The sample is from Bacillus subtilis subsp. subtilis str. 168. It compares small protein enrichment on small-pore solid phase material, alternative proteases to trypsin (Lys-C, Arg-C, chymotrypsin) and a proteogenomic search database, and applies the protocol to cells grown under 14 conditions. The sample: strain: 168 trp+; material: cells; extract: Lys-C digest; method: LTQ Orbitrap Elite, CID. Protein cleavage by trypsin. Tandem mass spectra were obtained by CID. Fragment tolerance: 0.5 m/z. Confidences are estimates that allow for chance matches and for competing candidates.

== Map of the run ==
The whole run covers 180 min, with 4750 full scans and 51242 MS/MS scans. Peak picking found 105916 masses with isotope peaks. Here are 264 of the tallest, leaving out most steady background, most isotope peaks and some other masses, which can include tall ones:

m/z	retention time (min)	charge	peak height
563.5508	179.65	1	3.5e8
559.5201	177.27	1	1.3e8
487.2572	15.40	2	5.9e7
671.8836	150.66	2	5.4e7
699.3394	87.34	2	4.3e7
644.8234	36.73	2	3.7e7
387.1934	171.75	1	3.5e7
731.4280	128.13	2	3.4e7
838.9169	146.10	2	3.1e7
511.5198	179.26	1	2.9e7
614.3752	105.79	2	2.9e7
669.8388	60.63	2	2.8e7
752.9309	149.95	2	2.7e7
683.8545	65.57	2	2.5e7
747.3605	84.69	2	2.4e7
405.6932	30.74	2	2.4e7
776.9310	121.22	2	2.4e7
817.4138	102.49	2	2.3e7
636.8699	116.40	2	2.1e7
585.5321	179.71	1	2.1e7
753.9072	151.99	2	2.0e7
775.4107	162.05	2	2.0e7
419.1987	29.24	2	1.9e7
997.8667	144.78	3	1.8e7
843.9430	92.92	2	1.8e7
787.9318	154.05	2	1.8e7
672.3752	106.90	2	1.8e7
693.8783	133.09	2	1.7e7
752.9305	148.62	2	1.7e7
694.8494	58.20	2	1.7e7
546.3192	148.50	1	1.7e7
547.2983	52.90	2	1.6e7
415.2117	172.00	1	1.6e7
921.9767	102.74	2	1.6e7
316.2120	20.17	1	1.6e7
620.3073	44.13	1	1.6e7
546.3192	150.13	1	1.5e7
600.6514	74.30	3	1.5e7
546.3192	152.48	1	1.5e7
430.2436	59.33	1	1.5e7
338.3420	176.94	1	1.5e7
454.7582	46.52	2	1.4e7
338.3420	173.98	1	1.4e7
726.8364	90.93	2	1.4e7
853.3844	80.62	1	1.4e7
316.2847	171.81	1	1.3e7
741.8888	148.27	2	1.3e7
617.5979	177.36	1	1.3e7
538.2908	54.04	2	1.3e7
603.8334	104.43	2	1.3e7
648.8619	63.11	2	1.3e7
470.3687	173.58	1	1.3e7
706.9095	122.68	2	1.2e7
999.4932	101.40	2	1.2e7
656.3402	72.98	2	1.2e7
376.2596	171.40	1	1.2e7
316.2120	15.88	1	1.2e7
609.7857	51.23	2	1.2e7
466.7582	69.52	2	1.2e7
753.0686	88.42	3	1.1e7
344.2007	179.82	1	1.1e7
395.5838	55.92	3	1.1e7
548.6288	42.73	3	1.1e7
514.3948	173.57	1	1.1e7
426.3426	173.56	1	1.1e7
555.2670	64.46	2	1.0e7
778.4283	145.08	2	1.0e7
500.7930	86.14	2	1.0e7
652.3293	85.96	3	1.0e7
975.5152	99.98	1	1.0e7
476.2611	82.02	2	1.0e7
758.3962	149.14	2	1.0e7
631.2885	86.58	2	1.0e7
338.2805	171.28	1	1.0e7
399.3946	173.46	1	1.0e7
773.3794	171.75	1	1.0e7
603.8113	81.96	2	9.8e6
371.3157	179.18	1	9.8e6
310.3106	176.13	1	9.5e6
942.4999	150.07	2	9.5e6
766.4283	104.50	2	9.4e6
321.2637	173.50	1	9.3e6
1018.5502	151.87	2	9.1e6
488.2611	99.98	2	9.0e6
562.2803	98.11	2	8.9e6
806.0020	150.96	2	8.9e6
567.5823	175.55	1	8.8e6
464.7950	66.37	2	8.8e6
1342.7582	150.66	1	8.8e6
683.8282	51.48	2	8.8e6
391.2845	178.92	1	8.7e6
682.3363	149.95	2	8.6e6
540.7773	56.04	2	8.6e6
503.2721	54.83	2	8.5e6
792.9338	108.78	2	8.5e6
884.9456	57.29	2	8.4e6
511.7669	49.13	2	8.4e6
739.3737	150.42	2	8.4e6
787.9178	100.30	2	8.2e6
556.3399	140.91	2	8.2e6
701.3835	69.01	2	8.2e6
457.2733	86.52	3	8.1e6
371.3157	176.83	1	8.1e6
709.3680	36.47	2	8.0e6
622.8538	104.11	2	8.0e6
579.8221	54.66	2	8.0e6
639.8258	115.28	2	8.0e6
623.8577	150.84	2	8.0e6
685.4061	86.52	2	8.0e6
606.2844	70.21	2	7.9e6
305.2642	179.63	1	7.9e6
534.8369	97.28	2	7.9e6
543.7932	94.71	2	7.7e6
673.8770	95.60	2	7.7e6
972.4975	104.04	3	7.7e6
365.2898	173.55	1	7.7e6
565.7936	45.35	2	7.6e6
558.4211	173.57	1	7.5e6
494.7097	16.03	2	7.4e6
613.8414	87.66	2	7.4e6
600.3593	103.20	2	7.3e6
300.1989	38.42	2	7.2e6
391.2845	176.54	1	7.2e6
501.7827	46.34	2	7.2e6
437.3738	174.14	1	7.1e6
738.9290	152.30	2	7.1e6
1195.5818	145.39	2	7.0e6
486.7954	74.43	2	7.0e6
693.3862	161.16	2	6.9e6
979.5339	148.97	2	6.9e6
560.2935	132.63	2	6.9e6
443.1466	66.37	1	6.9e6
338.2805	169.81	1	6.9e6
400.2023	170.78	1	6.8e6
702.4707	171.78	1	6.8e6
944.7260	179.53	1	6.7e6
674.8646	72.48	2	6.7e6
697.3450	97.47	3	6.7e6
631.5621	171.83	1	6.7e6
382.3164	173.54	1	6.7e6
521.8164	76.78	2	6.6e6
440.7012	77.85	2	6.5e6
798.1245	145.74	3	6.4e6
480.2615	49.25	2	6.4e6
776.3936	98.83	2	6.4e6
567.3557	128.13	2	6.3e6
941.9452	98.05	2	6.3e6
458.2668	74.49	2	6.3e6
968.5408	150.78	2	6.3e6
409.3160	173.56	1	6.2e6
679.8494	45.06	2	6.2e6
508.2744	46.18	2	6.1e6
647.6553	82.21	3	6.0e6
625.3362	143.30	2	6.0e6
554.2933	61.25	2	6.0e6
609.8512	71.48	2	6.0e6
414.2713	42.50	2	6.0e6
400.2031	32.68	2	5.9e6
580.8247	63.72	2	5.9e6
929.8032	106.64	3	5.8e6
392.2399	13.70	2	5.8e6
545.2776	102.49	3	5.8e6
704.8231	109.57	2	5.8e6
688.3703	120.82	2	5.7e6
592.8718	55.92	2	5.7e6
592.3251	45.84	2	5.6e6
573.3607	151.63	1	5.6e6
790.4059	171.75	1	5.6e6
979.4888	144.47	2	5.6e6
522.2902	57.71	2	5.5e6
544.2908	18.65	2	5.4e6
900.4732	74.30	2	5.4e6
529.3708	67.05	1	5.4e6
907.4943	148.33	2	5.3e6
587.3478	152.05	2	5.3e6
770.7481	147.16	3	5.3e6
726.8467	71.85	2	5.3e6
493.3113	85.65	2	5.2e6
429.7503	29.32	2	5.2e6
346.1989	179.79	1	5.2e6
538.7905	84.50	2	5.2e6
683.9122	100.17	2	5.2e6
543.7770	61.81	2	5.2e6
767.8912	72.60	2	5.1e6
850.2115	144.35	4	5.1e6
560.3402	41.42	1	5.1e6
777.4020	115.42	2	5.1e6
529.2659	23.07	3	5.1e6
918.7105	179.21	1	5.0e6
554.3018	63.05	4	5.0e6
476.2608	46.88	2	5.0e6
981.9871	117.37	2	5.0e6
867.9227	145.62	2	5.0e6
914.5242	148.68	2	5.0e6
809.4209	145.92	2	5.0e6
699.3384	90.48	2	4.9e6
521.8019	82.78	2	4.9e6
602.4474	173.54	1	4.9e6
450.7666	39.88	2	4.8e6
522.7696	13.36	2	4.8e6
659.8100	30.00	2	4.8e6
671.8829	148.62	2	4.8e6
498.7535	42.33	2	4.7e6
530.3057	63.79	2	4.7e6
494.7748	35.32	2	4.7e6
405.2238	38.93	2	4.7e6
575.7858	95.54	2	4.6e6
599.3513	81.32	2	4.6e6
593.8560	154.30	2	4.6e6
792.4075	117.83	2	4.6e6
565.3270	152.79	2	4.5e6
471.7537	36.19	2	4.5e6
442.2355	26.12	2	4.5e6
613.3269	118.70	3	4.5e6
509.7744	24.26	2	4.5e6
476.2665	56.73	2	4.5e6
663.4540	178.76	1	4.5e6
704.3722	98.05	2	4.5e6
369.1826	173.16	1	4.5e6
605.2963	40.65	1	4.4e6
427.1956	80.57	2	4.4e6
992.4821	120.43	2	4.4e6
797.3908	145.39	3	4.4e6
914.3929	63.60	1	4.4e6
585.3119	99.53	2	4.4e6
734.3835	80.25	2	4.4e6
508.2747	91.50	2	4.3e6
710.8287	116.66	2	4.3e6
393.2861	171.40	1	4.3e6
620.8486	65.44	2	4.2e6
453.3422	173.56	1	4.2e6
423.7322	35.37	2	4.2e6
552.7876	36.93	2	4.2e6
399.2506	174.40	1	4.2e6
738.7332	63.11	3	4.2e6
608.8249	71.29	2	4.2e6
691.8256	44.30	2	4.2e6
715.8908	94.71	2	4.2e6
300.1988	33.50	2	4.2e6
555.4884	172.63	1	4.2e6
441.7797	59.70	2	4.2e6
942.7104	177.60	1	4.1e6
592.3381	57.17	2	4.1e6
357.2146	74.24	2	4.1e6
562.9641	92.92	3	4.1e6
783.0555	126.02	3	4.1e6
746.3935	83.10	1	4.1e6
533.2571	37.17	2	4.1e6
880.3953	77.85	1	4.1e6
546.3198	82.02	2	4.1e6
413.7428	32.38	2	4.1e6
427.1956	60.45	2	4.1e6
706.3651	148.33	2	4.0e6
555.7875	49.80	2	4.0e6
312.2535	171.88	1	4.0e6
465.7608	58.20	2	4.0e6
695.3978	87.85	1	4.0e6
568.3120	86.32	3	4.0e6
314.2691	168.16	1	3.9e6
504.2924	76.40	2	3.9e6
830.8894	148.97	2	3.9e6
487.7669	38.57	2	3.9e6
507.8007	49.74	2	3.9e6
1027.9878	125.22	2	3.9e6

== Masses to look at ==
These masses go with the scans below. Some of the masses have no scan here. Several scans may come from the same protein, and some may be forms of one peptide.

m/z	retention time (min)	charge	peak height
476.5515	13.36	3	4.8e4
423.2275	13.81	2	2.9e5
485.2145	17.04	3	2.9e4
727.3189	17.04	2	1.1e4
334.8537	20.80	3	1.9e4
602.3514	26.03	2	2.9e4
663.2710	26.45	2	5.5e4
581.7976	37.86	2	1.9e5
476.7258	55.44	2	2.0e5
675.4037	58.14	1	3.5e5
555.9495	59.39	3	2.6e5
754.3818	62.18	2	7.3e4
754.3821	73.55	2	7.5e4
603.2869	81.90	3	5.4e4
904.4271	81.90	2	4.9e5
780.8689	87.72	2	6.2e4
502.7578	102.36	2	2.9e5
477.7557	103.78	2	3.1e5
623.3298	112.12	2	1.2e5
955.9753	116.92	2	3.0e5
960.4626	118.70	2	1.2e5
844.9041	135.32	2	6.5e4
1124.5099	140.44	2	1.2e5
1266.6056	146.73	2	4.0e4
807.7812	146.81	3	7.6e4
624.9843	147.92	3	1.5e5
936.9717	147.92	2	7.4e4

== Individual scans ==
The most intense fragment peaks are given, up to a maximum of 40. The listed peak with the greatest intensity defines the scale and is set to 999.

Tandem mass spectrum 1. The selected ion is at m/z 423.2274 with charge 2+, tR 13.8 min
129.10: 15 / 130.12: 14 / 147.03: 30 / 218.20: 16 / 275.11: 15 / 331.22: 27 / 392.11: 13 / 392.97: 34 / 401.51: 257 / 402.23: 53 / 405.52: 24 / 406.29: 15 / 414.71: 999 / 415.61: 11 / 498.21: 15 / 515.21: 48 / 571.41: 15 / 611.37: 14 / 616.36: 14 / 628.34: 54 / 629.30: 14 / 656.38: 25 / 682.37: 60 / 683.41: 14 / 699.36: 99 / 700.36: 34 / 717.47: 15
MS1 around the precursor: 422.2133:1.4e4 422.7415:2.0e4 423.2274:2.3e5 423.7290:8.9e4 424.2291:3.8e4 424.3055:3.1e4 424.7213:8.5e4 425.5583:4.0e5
Top candidate: (carb)-GREELAK 0.85
From: Aminopeptidase AmpS (ampS, P39762)
Assigned peaks: 147.03 -> y1+ +K, 218.20 -> y2+ +A, 331.22 -> y3+ +L, 515.21 -> b4+, 628.34 -> b5+ +L, 699.36 -> b6+ +A, 682.37 -> b6-NH3+, 414.71 -> prec-H2O++, 629.30 -> b5+ isotope, 683.41 -> b6-NH3+ isotope, 700.36 -> b6+ isotope

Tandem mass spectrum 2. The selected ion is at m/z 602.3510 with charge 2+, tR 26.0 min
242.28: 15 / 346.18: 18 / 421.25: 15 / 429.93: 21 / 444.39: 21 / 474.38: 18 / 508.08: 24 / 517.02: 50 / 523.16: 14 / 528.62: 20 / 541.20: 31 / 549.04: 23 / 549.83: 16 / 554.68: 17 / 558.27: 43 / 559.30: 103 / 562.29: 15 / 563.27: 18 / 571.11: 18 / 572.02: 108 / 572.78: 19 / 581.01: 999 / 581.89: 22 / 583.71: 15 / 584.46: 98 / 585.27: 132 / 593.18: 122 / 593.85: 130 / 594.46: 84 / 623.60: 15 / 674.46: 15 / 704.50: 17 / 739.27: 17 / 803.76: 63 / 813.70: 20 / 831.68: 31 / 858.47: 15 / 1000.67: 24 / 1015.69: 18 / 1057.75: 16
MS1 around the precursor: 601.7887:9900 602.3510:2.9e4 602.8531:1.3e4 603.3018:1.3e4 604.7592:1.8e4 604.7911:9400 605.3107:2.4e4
Top candidate: RIAAFQK(carb)AAGK 0.55
From: Aminopeptidase AmpS (ampS, P39762), if the peptide is right
Assigned peaks: 559.30 -> b5+, 429.93 -> b7++ +QK(carb), 1000.67 -> b9+ +AA, 541.20 -> b5-H2O+, 593.18 -> prec-H2O++

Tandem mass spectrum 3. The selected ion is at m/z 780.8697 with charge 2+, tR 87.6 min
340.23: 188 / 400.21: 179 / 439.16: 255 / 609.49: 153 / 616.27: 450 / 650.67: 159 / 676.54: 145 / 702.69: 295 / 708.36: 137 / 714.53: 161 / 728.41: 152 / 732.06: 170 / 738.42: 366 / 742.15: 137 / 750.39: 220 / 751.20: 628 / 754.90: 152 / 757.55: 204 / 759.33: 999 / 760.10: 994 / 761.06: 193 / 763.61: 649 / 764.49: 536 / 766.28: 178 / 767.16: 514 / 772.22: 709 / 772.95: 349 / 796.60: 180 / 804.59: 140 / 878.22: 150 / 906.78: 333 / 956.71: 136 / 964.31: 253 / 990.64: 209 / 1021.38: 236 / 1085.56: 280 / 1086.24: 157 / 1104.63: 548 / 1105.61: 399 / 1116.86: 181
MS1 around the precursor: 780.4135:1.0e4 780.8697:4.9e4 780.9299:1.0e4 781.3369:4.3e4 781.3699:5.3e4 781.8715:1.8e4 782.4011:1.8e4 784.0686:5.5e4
Top candidate: (carb)-NVTVNWQDDEVAK 0.35
From: Aminopeptidase AmpS (ampS, P39762), if the peptide is right
Assigned peaks: 676.54 -> y6+, 804.59 -> y7+ +Q, 990.64 -> y8+ +W, 1104.63 -> y9+ +N, 702.69 -> y12++ +VTV, 757.55 -> b6+, 340.23 -> b3-H2O+, 772.22 -> prec-H2O++, 1105.61 -> y9+ isotope

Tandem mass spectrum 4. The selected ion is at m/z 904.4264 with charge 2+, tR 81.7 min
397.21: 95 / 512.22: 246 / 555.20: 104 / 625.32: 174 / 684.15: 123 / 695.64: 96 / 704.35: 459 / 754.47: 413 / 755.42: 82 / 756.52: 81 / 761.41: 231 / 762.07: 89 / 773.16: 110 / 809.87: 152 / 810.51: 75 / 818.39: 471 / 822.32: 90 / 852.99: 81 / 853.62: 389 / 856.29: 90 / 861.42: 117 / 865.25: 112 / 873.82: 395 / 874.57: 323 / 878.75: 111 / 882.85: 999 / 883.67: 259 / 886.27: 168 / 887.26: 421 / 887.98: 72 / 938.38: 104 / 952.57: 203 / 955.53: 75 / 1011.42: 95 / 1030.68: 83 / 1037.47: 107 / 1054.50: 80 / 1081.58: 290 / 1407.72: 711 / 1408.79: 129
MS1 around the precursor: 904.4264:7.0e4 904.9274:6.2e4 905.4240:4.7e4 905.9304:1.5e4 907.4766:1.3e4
Top candidate: (carb)-ENNPNDEVVELDLHK 0.85
From: FMN-dependent NADH:quinone oxidoreductase 1 (azoR1, O35022)
Assigned peaks: 397.21 -> y3+ +LHK, 512.22 -> y4+ +D, 625.32 -> y5+ +L, 754.47 -> y6+ +E, 853.62 -> y7+ +V, 952.57 -> y8+ +V, 1081.58 -> y9+ +E, 1407.72 -> y12+ +PND, 704.35 -> y12++, 761.41 -> y13++ +N, 818.39 -> y14++ +N, 856.29 -> b7+, 955.53 -> b8+ +V, 1054.50 -> b9+ +V, 938.38 -> b8-NH3+, 1037.47 -> b9-NH3+, 755.42 -> y6+ isotope, 1408.79 -> y12+ isotope

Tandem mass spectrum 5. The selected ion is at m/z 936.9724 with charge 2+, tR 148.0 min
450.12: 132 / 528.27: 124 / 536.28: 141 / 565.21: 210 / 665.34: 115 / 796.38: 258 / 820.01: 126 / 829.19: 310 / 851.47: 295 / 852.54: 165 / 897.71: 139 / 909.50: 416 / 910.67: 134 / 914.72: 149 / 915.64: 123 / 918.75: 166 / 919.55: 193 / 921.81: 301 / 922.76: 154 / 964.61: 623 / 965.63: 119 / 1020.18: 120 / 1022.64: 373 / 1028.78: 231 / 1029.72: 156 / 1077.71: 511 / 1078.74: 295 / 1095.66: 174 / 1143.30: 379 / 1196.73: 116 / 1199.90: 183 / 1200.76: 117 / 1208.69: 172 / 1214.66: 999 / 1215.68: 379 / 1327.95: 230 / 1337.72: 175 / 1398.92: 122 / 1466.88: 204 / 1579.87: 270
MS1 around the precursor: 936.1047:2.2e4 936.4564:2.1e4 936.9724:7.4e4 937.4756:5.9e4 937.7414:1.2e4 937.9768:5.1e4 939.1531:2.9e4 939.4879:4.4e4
Top candidate: SEEEAIHLLWEEIFK 0.99
From: Aminopeptidase AmpS (ampS, P39762)
Assigned peaks: 536.28 -> y4+, 665.34 -> y5+ +E, 851.47 -> y6+ +W, 964.61 -> y7+ +L, 1077.71 -> y8+ +L, 1214.66 -> y9+ +H, 1327.95 -> y10+ +I, 1398.92 -> y11+ +A, 829.19 -> y13++ +EE, 796.38 -> b7+, 909.50 -> b8+ +L, 1022.64 -> b9+ +L, 1208.69 -> b10+ +W, 1337.72 -> b11+ +E, 1466.88 -> b12+ +E, 1579.87 -> b13+ +I, 1196.73 -> y9-H2O+, 820.01 -> y13-H2O++, 528.27 -> b5-H2O+, 852.54 -> y6+ isotope, 910.67 -> b8+ isotope, 965.63 -> y7+ isotope, 1078.74 -> y8+ isotope, 1215.68 -> y9+ isotope

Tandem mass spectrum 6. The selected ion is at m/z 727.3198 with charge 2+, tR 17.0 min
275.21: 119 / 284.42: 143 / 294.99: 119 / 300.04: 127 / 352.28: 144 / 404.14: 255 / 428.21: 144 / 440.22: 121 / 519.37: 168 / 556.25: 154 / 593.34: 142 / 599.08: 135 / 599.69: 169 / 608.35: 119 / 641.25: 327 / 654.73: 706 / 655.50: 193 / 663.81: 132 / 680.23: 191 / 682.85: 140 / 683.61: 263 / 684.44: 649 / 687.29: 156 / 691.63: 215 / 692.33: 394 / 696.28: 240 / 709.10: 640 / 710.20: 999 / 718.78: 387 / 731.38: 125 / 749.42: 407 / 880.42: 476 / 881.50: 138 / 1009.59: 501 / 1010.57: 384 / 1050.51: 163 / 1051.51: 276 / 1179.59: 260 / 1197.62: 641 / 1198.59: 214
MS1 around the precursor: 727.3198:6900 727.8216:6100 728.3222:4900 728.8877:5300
Top candidate: AGQGMEMTEDEKK 0.99
From: FMN-dependent NADH:quinone oxidoreductase 1 (azoR1, O35022)
Assigned peaks: 275.21 -> y2+ +KK, 519.37 -> y4+ +DE, 749.42 -> y6+ +TE, 880.42 -> y7+ +M, 1009.59 -> y8+ +E, 1197.62 -> y10+ +GM, 599.69 -> y10++, 1050.51 -> b10+, 731.38 -> y6-H2O+, 682.85 -> y12-H2O++, 428.21 -> b5-NH3+, 556.25 -> b6-H2O+, 687.29 -> b7-H2O+, 1179.59 -> b11+ or y10-H2O+, 718.78 -> prec-H2O++, 881.50 -> y7+ isotope, 1010.57 -> y8+ isotope, 1198.59 -> y10+ isotope

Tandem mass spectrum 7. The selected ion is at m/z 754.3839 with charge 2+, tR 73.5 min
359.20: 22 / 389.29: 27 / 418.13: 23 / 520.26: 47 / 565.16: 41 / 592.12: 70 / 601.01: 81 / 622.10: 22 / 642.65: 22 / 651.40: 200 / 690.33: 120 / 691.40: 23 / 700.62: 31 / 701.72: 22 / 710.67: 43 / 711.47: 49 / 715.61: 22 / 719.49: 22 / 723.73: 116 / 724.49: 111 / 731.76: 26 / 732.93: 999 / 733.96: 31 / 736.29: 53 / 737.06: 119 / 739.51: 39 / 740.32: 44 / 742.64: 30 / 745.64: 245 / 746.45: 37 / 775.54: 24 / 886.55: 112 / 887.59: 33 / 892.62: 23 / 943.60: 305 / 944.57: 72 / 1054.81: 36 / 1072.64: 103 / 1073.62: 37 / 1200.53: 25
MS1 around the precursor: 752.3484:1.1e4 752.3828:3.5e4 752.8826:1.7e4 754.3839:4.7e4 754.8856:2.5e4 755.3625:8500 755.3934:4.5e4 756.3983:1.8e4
Top candidate: (carb)-YTQEGPVGLMGGKK 0.90
From: FMN-dependent NADH:quinone oxidoreductase 1 (azoR1, O35022)
Assigned peaks: 389.29 -> y4+, 520.26 -> y5+ +M, 690.33 -> y7+ +GL, 886.55 -> y9+ +PV, 943.60 -> y10+ +G, 1072.64 -> y11+ +E, 1200.53 -> y12+ +Q, 601.01 -> y12++, 651.40 -> y13++ +T, 565.16 -> b4+, 622.10 -> b5+ +G, 719.49 -> b6+ +P, 418.13 -> b3-H2O+, 745.64 -> prec-H2O++, 887.59 -> y9+ isotope, 944.57 -> y10+ isotope, 1073.62 -> y11+ isotope

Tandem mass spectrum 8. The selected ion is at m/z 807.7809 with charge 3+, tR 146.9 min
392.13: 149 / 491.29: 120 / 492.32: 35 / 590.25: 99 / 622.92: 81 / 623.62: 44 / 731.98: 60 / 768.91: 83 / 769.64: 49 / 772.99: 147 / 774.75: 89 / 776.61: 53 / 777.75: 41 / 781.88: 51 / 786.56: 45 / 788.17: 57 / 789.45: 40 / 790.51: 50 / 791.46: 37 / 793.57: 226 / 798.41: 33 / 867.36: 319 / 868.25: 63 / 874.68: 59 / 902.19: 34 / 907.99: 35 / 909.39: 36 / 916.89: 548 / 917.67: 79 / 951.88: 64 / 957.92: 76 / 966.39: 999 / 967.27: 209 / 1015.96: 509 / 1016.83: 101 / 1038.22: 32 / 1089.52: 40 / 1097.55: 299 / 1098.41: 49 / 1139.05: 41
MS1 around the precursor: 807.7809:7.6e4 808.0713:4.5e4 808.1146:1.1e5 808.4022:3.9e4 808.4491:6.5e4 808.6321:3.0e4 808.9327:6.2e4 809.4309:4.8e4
Top candidate: (carb)-GQYVVVNASTDVRDFVRLIVK 0.40
From: Aminopeptidase AmpS (ampS, P39762), if the peptide is right
Assigned peaks: 622.92 -> y10++, 867.36 -> y15++, 916.89 -> y16++ +V, 966.39 -> y17++ +V, 1015.96 -> y18++ +V, 1097.55 -> y19++ +Y, 392.13 -> b3+ +(carb)-GQY, 491.29 -> b4+ +V, 590.25 -> b5+ +V, 492.32 -> b4+ isotope

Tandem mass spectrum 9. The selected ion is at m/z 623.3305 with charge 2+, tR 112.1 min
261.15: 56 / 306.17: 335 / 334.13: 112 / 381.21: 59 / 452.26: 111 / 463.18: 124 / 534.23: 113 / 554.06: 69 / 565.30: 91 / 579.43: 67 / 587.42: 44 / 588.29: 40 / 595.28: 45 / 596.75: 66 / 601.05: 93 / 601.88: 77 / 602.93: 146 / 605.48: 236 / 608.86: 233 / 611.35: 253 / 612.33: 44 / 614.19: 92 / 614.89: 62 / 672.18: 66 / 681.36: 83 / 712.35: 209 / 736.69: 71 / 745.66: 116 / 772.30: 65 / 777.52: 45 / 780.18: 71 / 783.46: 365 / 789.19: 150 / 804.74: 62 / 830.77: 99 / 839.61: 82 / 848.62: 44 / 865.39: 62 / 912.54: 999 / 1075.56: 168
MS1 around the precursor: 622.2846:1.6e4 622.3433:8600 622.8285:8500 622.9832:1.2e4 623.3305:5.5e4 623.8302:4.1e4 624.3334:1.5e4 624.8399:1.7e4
Top candidate: (cam)-LYEAFLAAYK 0.85
From: FMN-dependent NADH:quinone oxidoreductase 1 (azoR1, O35022)
Assigned peaks: 381.21 -> y3+ +AYK, 452.26 -> y4+ +A, 565.30 -> y5+ +L, 712.35 -> y6+ +F, 783.46 -> y7+ +A, 912.54 -> y8+ +E, 1075.56 -> y9+ +Y, 334.13 -> b2+ +(cam)-LY, 463.18 -> b3+ +E, 534.23 -> b4+ +A, 681.36 -> b5+ +F, 865.39 -> b7+ +LA, 306.17 -> a2+, 614.19 -> prec-H2O++

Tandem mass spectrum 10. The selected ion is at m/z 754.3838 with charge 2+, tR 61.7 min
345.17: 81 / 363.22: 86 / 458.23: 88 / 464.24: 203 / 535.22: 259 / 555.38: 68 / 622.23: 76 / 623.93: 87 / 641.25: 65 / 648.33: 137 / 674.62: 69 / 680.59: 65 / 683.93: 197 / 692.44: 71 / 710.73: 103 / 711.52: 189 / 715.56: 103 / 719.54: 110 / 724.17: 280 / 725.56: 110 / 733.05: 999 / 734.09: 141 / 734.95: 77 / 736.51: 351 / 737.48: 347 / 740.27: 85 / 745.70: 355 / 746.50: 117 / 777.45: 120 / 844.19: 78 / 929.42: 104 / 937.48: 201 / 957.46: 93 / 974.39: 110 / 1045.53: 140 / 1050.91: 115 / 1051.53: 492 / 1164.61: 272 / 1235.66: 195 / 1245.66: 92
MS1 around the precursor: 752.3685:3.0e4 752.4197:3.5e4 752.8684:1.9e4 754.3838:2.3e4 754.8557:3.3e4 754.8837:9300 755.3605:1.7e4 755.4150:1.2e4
Top candidate: not identified

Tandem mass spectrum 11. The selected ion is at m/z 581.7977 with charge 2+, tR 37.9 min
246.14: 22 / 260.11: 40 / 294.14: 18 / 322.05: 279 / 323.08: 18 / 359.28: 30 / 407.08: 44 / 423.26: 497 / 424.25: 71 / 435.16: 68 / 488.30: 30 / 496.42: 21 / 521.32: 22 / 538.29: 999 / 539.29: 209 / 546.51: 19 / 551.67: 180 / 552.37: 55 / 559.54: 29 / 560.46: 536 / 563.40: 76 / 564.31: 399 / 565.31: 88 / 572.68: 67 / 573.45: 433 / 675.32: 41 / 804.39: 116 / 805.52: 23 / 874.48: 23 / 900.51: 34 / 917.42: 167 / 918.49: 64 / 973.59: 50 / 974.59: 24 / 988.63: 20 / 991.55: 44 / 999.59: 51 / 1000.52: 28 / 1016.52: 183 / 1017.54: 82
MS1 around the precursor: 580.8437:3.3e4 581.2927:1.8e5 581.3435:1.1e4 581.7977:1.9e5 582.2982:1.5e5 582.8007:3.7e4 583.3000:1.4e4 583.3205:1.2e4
Top candidate: (carb)-QMSREELVK 0.85
From: Aminopeptidase AmpS (ampS, P39762)
Assigned peaks: 246.14 -> y2+ +VK, 359.28 -> y3+ +L, 488.30 -> y4+ +E, 991.55 -> y8+, 496.42 -> y8++, 675.32 -> b5+, 804.39 -> b6+ +E, 917.42 -> b7+ +L, 1016.52 -> b8+ +V, 973.59 -> y8-H2O+, 900.51 -> b7-NH3+, 999.59 -> b8-NH3+, 805.52 -> b6+ isotope, 918.49 -> b7+ isotope, 1000.52 -> b8-NH3+ isotope, 1017.54 -> b8+ isotope

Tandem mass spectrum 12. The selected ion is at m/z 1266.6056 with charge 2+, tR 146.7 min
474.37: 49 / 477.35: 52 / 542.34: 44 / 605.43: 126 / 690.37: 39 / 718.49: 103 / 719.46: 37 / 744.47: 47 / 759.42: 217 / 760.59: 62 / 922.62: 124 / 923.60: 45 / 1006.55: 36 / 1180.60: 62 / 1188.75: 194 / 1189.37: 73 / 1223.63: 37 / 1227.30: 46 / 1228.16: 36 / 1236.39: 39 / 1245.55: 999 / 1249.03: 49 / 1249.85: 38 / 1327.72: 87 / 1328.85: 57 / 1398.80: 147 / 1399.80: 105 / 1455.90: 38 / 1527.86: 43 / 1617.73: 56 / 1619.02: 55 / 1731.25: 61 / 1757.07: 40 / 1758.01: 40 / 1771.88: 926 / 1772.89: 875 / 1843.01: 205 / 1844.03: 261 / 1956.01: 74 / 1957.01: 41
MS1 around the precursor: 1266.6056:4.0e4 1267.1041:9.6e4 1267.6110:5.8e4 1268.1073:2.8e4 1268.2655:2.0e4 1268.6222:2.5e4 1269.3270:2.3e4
Top candidate: (carb)-LKYELAPFEAFEEYPEWEAK 0.85
From: Aminopeptidase AmpS (ampS, P39762)
Assigned peaks: 759.42 -> y6+, 922.62 -> y7+ +Y, 1180.60 -> y9+ +EE, 1327.72 -> y10+ +F, 1398.80 -> y11+ +A, 1527.86 -> y12+ +E, 1771.88 -> y14+ +PF, 1843.01 -> y15+ +A, 1956.01 -> y16+ +L, 690.37 -> b5+, 744.47 -> b6-NH3+, 1188.75 -> b10-NH3+ or y19++, 760.59 -> y6+ isotope, 923.60 -> y7+ isotope, 1328.85 -> y10+ isotope, 1399.80 -> y11+ isotope, 1772.89 -> y14+ isotope, 1844.03 -> y15+ isotope, 1957.01 -> y16+ isotope

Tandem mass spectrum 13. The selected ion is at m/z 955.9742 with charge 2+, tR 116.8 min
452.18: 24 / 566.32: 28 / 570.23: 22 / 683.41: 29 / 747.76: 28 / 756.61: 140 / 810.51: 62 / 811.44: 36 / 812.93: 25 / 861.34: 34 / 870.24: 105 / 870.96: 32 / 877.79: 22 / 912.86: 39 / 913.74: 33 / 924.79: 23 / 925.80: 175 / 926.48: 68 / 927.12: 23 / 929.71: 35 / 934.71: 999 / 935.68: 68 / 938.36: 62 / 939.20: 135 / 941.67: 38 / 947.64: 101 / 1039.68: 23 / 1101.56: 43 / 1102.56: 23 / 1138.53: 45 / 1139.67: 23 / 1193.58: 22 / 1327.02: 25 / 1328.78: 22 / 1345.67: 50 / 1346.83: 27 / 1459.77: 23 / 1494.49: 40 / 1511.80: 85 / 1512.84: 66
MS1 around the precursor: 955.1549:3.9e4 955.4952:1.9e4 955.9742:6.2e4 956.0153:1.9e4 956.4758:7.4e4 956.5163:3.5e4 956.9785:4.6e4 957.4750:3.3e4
Top candidate: (carb)-ENLPYLGRDMINGTFK 0.85
From: FMN-dependent NADH:quinone oxidoreductase 1 (azoR1, O35022)
Assigned peaks: 452.18 -> y4+, 566.32 -> y5+ +N, 810.51 -> y7+ +MI, 1138.53 -> y10+ +GRD, 1511.80 -> y13+ +PYL, 756.61 -> y13++, 812.93 -> y14++ +L, 870.24 -> y15++ +N, 1101.56 -> b9+, 1345.67 -> b11+ +MI, 1459.77 -> b12+ +N, 1328.78 -> b11-NH3+, 811.44 -> y7+ isotope, 1102.56 -> b9+ isotope, 1139.67 -> y10+ isotope, 1346.83 -> b11+ isotope, 1512.84 -> y13+ isotope

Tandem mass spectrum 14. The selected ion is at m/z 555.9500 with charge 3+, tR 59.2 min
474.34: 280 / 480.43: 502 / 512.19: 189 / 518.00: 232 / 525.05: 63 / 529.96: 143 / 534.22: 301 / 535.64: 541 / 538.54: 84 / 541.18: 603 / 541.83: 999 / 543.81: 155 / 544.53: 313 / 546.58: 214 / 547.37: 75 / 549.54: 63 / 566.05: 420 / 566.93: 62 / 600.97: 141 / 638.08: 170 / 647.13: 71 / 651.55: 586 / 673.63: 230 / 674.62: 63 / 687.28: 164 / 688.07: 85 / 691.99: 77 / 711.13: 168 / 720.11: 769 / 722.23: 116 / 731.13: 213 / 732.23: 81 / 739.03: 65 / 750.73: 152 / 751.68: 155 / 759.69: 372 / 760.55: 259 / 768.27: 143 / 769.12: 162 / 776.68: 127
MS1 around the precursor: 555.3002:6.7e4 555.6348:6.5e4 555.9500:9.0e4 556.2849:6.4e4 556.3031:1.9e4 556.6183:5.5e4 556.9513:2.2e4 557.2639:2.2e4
Top candidate: (carb)-ALHTYRQYIQSDK 0.75
From: Aminopeptidase AmpS (ampS, P39762), if the peptide is right
Assigned peaks: 600.97 -> y9++, 651.55 -> y10++ +T, 720.11 -> y11++ +H, 480.43 -> y11+++, 776.68 -> y12++ +L

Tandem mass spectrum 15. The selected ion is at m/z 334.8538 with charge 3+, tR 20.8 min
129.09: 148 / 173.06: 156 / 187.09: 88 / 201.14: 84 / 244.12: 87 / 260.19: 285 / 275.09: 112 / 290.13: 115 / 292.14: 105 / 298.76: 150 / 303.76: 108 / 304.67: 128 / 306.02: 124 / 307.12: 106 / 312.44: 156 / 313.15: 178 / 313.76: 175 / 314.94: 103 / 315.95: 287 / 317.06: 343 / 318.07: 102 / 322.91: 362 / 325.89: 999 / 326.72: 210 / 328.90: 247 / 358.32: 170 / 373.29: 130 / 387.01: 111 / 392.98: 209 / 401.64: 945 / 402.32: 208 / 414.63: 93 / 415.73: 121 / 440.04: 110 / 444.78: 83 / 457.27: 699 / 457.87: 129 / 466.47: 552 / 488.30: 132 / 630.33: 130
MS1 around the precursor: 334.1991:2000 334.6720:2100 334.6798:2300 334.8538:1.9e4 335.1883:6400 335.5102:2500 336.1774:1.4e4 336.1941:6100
Top candidate: AEKGEDILK 0.99
From: Aminopeptidase AmpS (ampS, P39762)
Assigned peaks: 260.19 -> y2+ +LK, 373.29 -> y3+ +I, 187.09 -> y3++, 488.30 -> y4+ +D, 401.64 -> y7++ +KGE, 466.47 -> y8++ +E, 201.14 -> b2+ +AE, 630.33 -> b6+, 129.09 -> y1-H2O+, 457.27 -> y8-H2O++, 173.06 -> a2+

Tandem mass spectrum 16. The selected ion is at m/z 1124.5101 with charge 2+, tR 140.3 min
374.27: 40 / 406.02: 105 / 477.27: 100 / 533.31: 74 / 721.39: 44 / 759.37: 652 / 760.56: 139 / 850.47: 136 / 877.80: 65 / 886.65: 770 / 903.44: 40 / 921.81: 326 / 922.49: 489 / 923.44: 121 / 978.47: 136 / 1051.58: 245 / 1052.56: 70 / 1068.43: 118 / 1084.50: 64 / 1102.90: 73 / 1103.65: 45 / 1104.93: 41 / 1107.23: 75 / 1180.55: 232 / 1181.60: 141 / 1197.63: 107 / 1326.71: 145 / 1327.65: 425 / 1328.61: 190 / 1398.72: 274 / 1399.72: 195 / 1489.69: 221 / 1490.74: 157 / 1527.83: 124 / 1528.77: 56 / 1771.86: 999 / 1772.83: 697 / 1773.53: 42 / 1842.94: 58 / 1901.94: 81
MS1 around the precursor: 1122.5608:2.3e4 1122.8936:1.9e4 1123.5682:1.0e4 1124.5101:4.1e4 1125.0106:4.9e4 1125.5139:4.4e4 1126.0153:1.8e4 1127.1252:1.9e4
Relative to scan 12, this peptide measures about 284.19 Da lighter. Shared peaks include scan 12's y6+, y7+, y9+, y10+, y11+, y12+, y14+ and y15+.
Top candidate: YELAPFEAFEEYPEWEAK 0.99
From: Aminopeptidase AmpS (ampS, P39762)
Assigned peaks: 533.31 -> y4+, 759.37 -> y6+ +PE, 922.49 -> y7+ +Y, 1051.58 -> y8+ +E, 1180.55 -> y9+ +E, 1327.65 -> y10+ +F, 1398.72 -> y11+ +A, 1527.83 -> y12+ +E, 1771.86 -> y14+ +PF, 886.65 -> y14++, 1842.94 -> y15+ +A, 921.81 -> y15++, 978.47 -> y16++ +L, 477.27 -> b4+, 721.39 -> b6+ +PF, 850.47 -> b7+ +E, 1068.43 -> b9+ +AF, 1197.63 -> b10+ +E, 1326.71 -> b11+ +E, 1489.69 -> b12+ +Y, 1901.94 -> b15+ +PEW, 903.44 -> b8-H2O+, 760.56 -> y6+ isotope, 923.44 -> y7+ isotope, 1052.56 -> y8+ isotope, 1181.60 -> y9+ isotope, 1328.61 -> y10+ isotope, 1399.72 -> y11+ isotope, 1490.74 -> b12+ isotope, 1528.77 -> y12+ isotope, 1772.83 -> y14+ isotope

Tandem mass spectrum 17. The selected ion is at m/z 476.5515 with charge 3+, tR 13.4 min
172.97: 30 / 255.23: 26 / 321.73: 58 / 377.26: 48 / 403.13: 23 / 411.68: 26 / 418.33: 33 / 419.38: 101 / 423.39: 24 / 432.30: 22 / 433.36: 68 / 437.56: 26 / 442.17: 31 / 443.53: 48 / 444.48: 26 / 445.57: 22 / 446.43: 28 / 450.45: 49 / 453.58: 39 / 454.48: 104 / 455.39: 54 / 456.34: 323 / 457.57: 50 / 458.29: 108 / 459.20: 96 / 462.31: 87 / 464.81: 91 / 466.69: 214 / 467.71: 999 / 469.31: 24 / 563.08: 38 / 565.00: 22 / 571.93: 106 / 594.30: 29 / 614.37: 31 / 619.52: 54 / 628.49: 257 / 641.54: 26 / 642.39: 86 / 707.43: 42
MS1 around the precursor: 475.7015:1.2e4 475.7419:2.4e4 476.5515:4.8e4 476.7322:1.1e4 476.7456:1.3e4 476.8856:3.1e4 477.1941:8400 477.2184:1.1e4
Top candidate: (carb)-EIKNEEDENHK 0.85
From: Uncharacterized protein YobJ (yobJ, O34774)
Assigned peaks: 642.39 -> y5+, 321.73 -> y5++, 571.93 -> y9++, 628.49 -> y10++ +I, 419.38 -> y10+++, 172.97 -> b1+ +(carb)-E

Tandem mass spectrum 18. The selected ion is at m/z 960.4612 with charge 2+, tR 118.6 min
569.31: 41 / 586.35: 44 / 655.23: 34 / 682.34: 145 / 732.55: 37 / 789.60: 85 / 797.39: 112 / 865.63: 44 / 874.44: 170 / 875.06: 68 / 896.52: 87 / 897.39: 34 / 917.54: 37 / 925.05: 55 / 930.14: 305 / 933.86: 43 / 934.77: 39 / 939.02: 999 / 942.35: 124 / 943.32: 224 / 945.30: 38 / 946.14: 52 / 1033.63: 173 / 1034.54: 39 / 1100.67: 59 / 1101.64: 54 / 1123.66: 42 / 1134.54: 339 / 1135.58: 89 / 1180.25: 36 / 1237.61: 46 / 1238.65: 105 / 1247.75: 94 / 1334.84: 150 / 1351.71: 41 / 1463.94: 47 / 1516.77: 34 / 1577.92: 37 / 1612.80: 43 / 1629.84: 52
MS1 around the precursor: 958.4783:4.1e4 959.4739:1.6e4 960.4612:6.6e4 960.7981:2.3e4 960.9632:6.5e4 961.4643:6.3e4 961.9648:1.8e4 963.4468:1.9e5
Top candidate: (carb)-EGLNESITHVDFMIGSK 0.85
From: Aminopeptidase AmpS (ampS, P39762)
Assigned peaks: 682.34 -> y6+, 797.39 -> y7+ +D, 896.52 -> y8+ +V, 1033.63 -> y9+ +H, 1134.54 -> y10+ +T, 1247.75 -> y11+ +I, 1334.84 -> y12+ +S, 1463.94 -> y13+ +E, 732.55 -> y13++, 1577.92 -> y14+ +N, 789.60 -> y14++, 874.44 -> y16++ +GL, 586.35 -> b5+, 1123.66 -> b10+, 1238.65 -> b11+ +D, 1516.77 -> b13+ +FM, 1629.84 -> b14+ +I, 865.63 -> y16-H2O++, 569.31 -> b5-NH3+, 655.23 -> b6-H2O+, 1612.80 -> b14-NH3+, 897.39 -> y8+ isotope, 1034.54 -> y9+ isotope, 1135.58 -> y10+ isotope

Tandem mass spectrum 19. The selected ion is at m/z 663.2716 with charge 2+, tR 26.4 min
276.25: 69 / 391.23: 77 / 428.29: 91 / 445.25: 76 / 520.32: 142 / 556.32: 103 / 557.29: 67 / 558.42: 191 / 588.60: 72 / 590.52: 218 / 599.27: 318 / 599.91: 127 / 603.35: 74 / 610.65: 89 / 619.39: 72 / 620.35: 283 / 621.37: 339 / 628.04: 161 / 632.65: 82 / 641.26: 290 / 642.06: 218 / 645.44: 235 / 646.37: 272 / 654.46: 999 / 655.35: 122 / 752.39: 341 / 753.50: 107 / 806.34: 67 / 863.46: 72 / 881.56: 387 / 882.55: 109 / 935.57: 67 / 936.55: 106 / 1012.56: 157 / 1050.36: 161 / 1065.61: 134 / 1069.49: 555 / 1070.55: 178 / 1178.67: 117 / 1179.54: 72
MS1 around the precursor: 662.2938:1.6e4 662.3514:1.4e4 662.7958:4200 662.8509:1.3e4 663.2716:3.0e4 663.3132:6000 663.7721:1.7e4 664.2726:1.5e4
Relative to scan 6, the neutral mass is about 128.10 Da lighter. Shared peaks include that scan's b10+. Moved by the same mass: scan 6's y4+ to 391.23 (y3+ here), y6+ to 621.37 (y5+ here), y7+ to 752.39 (y6+ here), y8+ to 881.56 (y7+ here), y10+ to 1069.49 (y9+ here).
Top candidate: AGQGMEMTEDEK 0.99
From: FMN-dependent NADH:quinone oxidoreductase 1 (azoR1, O35022)
Assigned peaks: 276.25 -> y2+ +EK, 391.23 -> y3+ +D, 520.32 -> y4+ +E, 621.37 -> y5+ +T, 752.39 -> y6+ +M, 881.56 -> y7+ +E, 1012.56 -> y8+ +M, 1069.49 -> y9+ +G, 599.27 -> y10++ +Q, 628.04 -> y11++ +G, 445.25 -> b5+, 806.34 -> b8+ +EMT, 935.57 -> b9+ +E, 1050.36 -> b10+ +D, 603.35 -> y5-H2O+, 863.46 -> y7-H2O+, 428.29 -> b5-NH3+, 556.32 -> b6-H2O+, 654.46 -> prec-H2O++, 753.50 -> y6+ isotope, 882.55 -> y7+ isotope, 1070.55 -> y9+ isotope

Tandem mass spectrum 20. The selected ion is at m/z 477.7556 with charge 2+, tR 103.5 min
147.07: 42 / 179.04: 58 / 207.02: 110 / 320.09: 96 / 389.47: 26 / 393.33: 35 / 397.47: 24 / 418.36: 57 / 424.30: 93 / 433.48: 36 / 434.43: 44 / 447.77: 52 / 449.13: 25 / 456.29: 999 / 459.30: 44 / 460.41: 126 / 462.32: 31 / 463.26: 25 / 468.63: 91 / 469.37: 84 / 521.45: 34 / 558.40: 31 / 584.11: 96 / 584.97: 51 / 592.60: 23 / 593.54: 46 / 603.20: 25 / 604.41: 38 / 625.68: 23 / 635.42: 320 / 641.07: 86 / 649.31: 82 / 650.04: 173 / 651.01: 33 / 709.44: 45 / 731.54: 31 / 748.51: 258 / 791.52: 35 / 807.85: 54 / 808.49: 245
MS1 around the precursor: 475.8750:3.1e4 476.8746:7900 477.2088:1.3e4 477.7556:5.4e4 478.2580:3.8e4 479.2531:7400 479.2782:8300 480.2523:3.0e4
Top candidate: (carb)-YLNQFVK 0.90
From: FMN-dependent NADH:quinone oxidoreductase 1 (azoR1, O35022)
Assigned peaks: 147.07 -> y1+ +K, 393.33 -> y3+ +FV, 521.45 -> y4+ +Q, 635.42 -> y5+ +N, 748.51 -> y6+ +L, 207.02 -> b1+ +(carb)-Y, 320.09 -> b2+ +L, 434.43 -> b3+ +N, 709.44 -> b5+ +QF, 808.49 -> b6+ +V, 731.54 -> y6-NH3+, 791.52 -> b6-NH3+, 179.04 -> a1+, 468.63 -> prec-H2O++

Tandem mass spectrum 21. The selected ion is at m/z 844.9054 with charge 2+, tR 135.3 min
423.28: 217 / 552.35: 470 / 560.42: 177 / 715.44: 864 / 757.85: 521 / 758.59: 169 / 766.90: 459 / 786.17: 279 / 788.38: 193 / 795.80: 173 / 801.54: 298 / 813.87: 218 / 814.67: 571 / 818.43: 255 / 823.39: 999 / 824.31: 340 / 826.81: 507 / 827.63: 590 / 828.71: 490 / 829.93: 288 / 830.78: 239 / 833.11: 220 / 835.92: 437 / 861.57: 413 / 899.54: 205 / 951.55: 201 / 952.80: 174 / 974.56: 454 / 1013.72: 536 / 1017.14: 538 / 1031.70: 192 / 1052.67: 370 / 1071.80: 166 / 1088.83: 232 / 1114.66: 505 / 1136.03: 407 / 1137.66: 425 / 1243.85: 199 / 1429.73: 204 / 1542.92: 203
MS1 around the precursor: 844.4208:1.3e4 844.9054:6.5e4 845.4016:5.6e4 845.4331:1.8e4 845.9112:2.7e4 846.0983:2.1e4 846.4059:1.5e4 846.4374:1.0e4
Top candidate: (carb)-LSDSETNALYEYLK 0.80
From: Cytochrome c oxidase subunit 2 (ctaC, P24011), if the peptide is right
Assigned peaks: 423.28 -> y3+ +YLK, 552.35 -> y4+ +E, 715.44 -> y5+ +Y, 899.54 -> y7+ +AL, 1013.72 -> y8+ +N, 1114.66 -> y9+ +T, 1243.85 -> y10+ +E, 766.90 -> y13++ +SDS, 861.57 -> b8+, 974.56 -> b9+ +L, 1137.66 -> b10+ +Y, 1429.73 -> b12+ +EY, 1542.92 -> b13+ +L, 835.92 -> prec-H2O++

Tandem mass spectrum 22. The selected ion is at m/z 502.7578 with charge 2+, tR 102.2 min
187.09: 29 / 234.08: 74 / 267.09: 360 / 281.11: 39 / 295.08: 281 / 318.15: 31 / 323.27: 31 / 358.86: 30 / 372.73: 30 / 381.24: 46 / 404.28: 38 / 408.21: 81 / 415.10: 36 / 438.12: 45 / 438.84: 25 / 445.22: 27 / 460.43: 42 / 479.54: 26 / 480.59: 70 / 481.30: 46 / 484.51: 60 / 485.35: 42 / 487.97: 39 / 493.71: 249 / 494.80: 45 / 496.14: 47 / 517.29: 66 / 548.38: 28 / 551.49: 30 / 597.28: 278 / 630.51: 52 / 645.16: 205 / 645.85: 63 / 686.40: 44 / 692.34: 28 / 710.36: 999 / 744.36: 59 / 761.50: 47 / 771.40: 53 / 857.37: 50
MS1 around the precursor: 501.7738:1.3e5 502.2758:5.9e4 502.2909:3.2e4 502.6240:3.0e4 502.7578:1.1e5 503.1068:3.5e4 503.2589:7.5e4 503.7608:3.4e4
Top candidate: FFLTFDSK 0.99
From: Cytochrome c oxidase subunit 2 (ctaC, P24011)
Assigned peaks: 234.08 -> y2+ +SK, 496.14 -> y4+ +FD, 597.28 -> y5+ +T, 710.36 -> y6+ +L, 857.37 -> y7+ +F, 295.08 -> b2+ +FF, 408.21 -> b3+ +L, 771.40 -> b6+ +TFD, 692.34 -> y6-H2O+, 267.09 -> a2+, 481.30 -> a4+, 493.71 -> prec-H2O++

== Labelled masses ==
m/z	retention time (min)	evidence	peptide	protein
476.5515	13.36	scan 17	(carb)-EIKNEEDENHK	yobJ
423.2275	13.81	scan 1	(carb)-GREELAK	ampS
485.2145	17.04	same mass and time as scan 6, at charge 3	AGQGMEMTEDEKK	azoR1
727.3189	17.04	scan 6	AGQGMEMTEDEKK	azoR1
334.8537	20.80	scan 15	AEKGEDILK	ampS
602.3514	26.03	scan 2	RIAAFQK(carb)AAGK (uncertain)	ampS, if the peptide is right
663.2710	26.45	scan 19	AGQGMEMTEDEK	azoR1
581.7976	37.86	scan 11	(carb)-QMSREELVK	ampS
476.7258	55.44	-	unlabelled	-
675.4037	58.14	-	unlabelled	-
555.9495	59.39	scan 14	(carb)-ALHTYRQYIQSDK (uncertain)	ampS, if the peptide is right
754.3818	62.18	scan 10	unlabelled	-
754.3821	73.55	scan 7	(carb)-YTQEGPVGLMGGKK	azoR1
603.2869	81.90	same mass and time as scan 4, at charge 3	(carb)-ENNPNDEVVELDLHK	azoR1
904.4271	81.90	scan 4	(carb)-ENNPNDEVVELDLHK	azoR1
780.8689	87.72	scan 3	(carb)-NVTVNWQDDEVAK (only a guess)	ampS, if the peptide is right
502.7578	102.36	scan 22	FFLTFDSK	ctaC
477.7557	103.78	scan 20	(carb)-YLNQFVK	azoR1
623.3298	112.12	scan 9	(cam)-LYEAFLAAYK	azoR1
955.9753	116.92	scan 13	(carb)-ENLPYLGRDMINGTFK	azoR1
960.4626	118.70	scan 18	(carb)-EGLNESITHVDFMIGSK	ampS
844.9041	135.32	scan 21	(carb)-LSDSETNALYEYLK (uncertain)	ctaC, if the peptide is right
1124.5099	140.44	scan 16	YELAPFEAFEEYPEWEAK	ampS
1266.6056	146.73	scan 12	(carb)-LKYELAPFEAFEEYPEWEAK	ampS
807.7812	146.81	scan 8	(carb)-GQYVVVNASTDVRDFVRLIVK (only a guess)	ampS, if the peptide is right
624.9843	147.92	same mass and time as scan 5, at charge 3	SEEEAIHLLWEEIFK	ampS
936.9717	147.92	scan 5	SEEEAIHLLWEEIFK	ampS

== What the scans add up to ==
- Scans 1, 5, 11, 12, 15, 16 and 18: 7 peptides of Aminopeptidase AmpS (ampS, P39762). These scans cover residues 67-93, 161-175, 294-302 and 361-386 of its 410 residues. Scans 2, 3, 8 and 14 may belong here too.
- Scans 4, 6, 7, 9, 13, 19 and 20: 7 peptides of FMN-dependent NADH:quinone oxidoreductase 1 (azoR1, O35022). These scans cover residues 22-75, 83-89 and 124-137 of its 208 residues.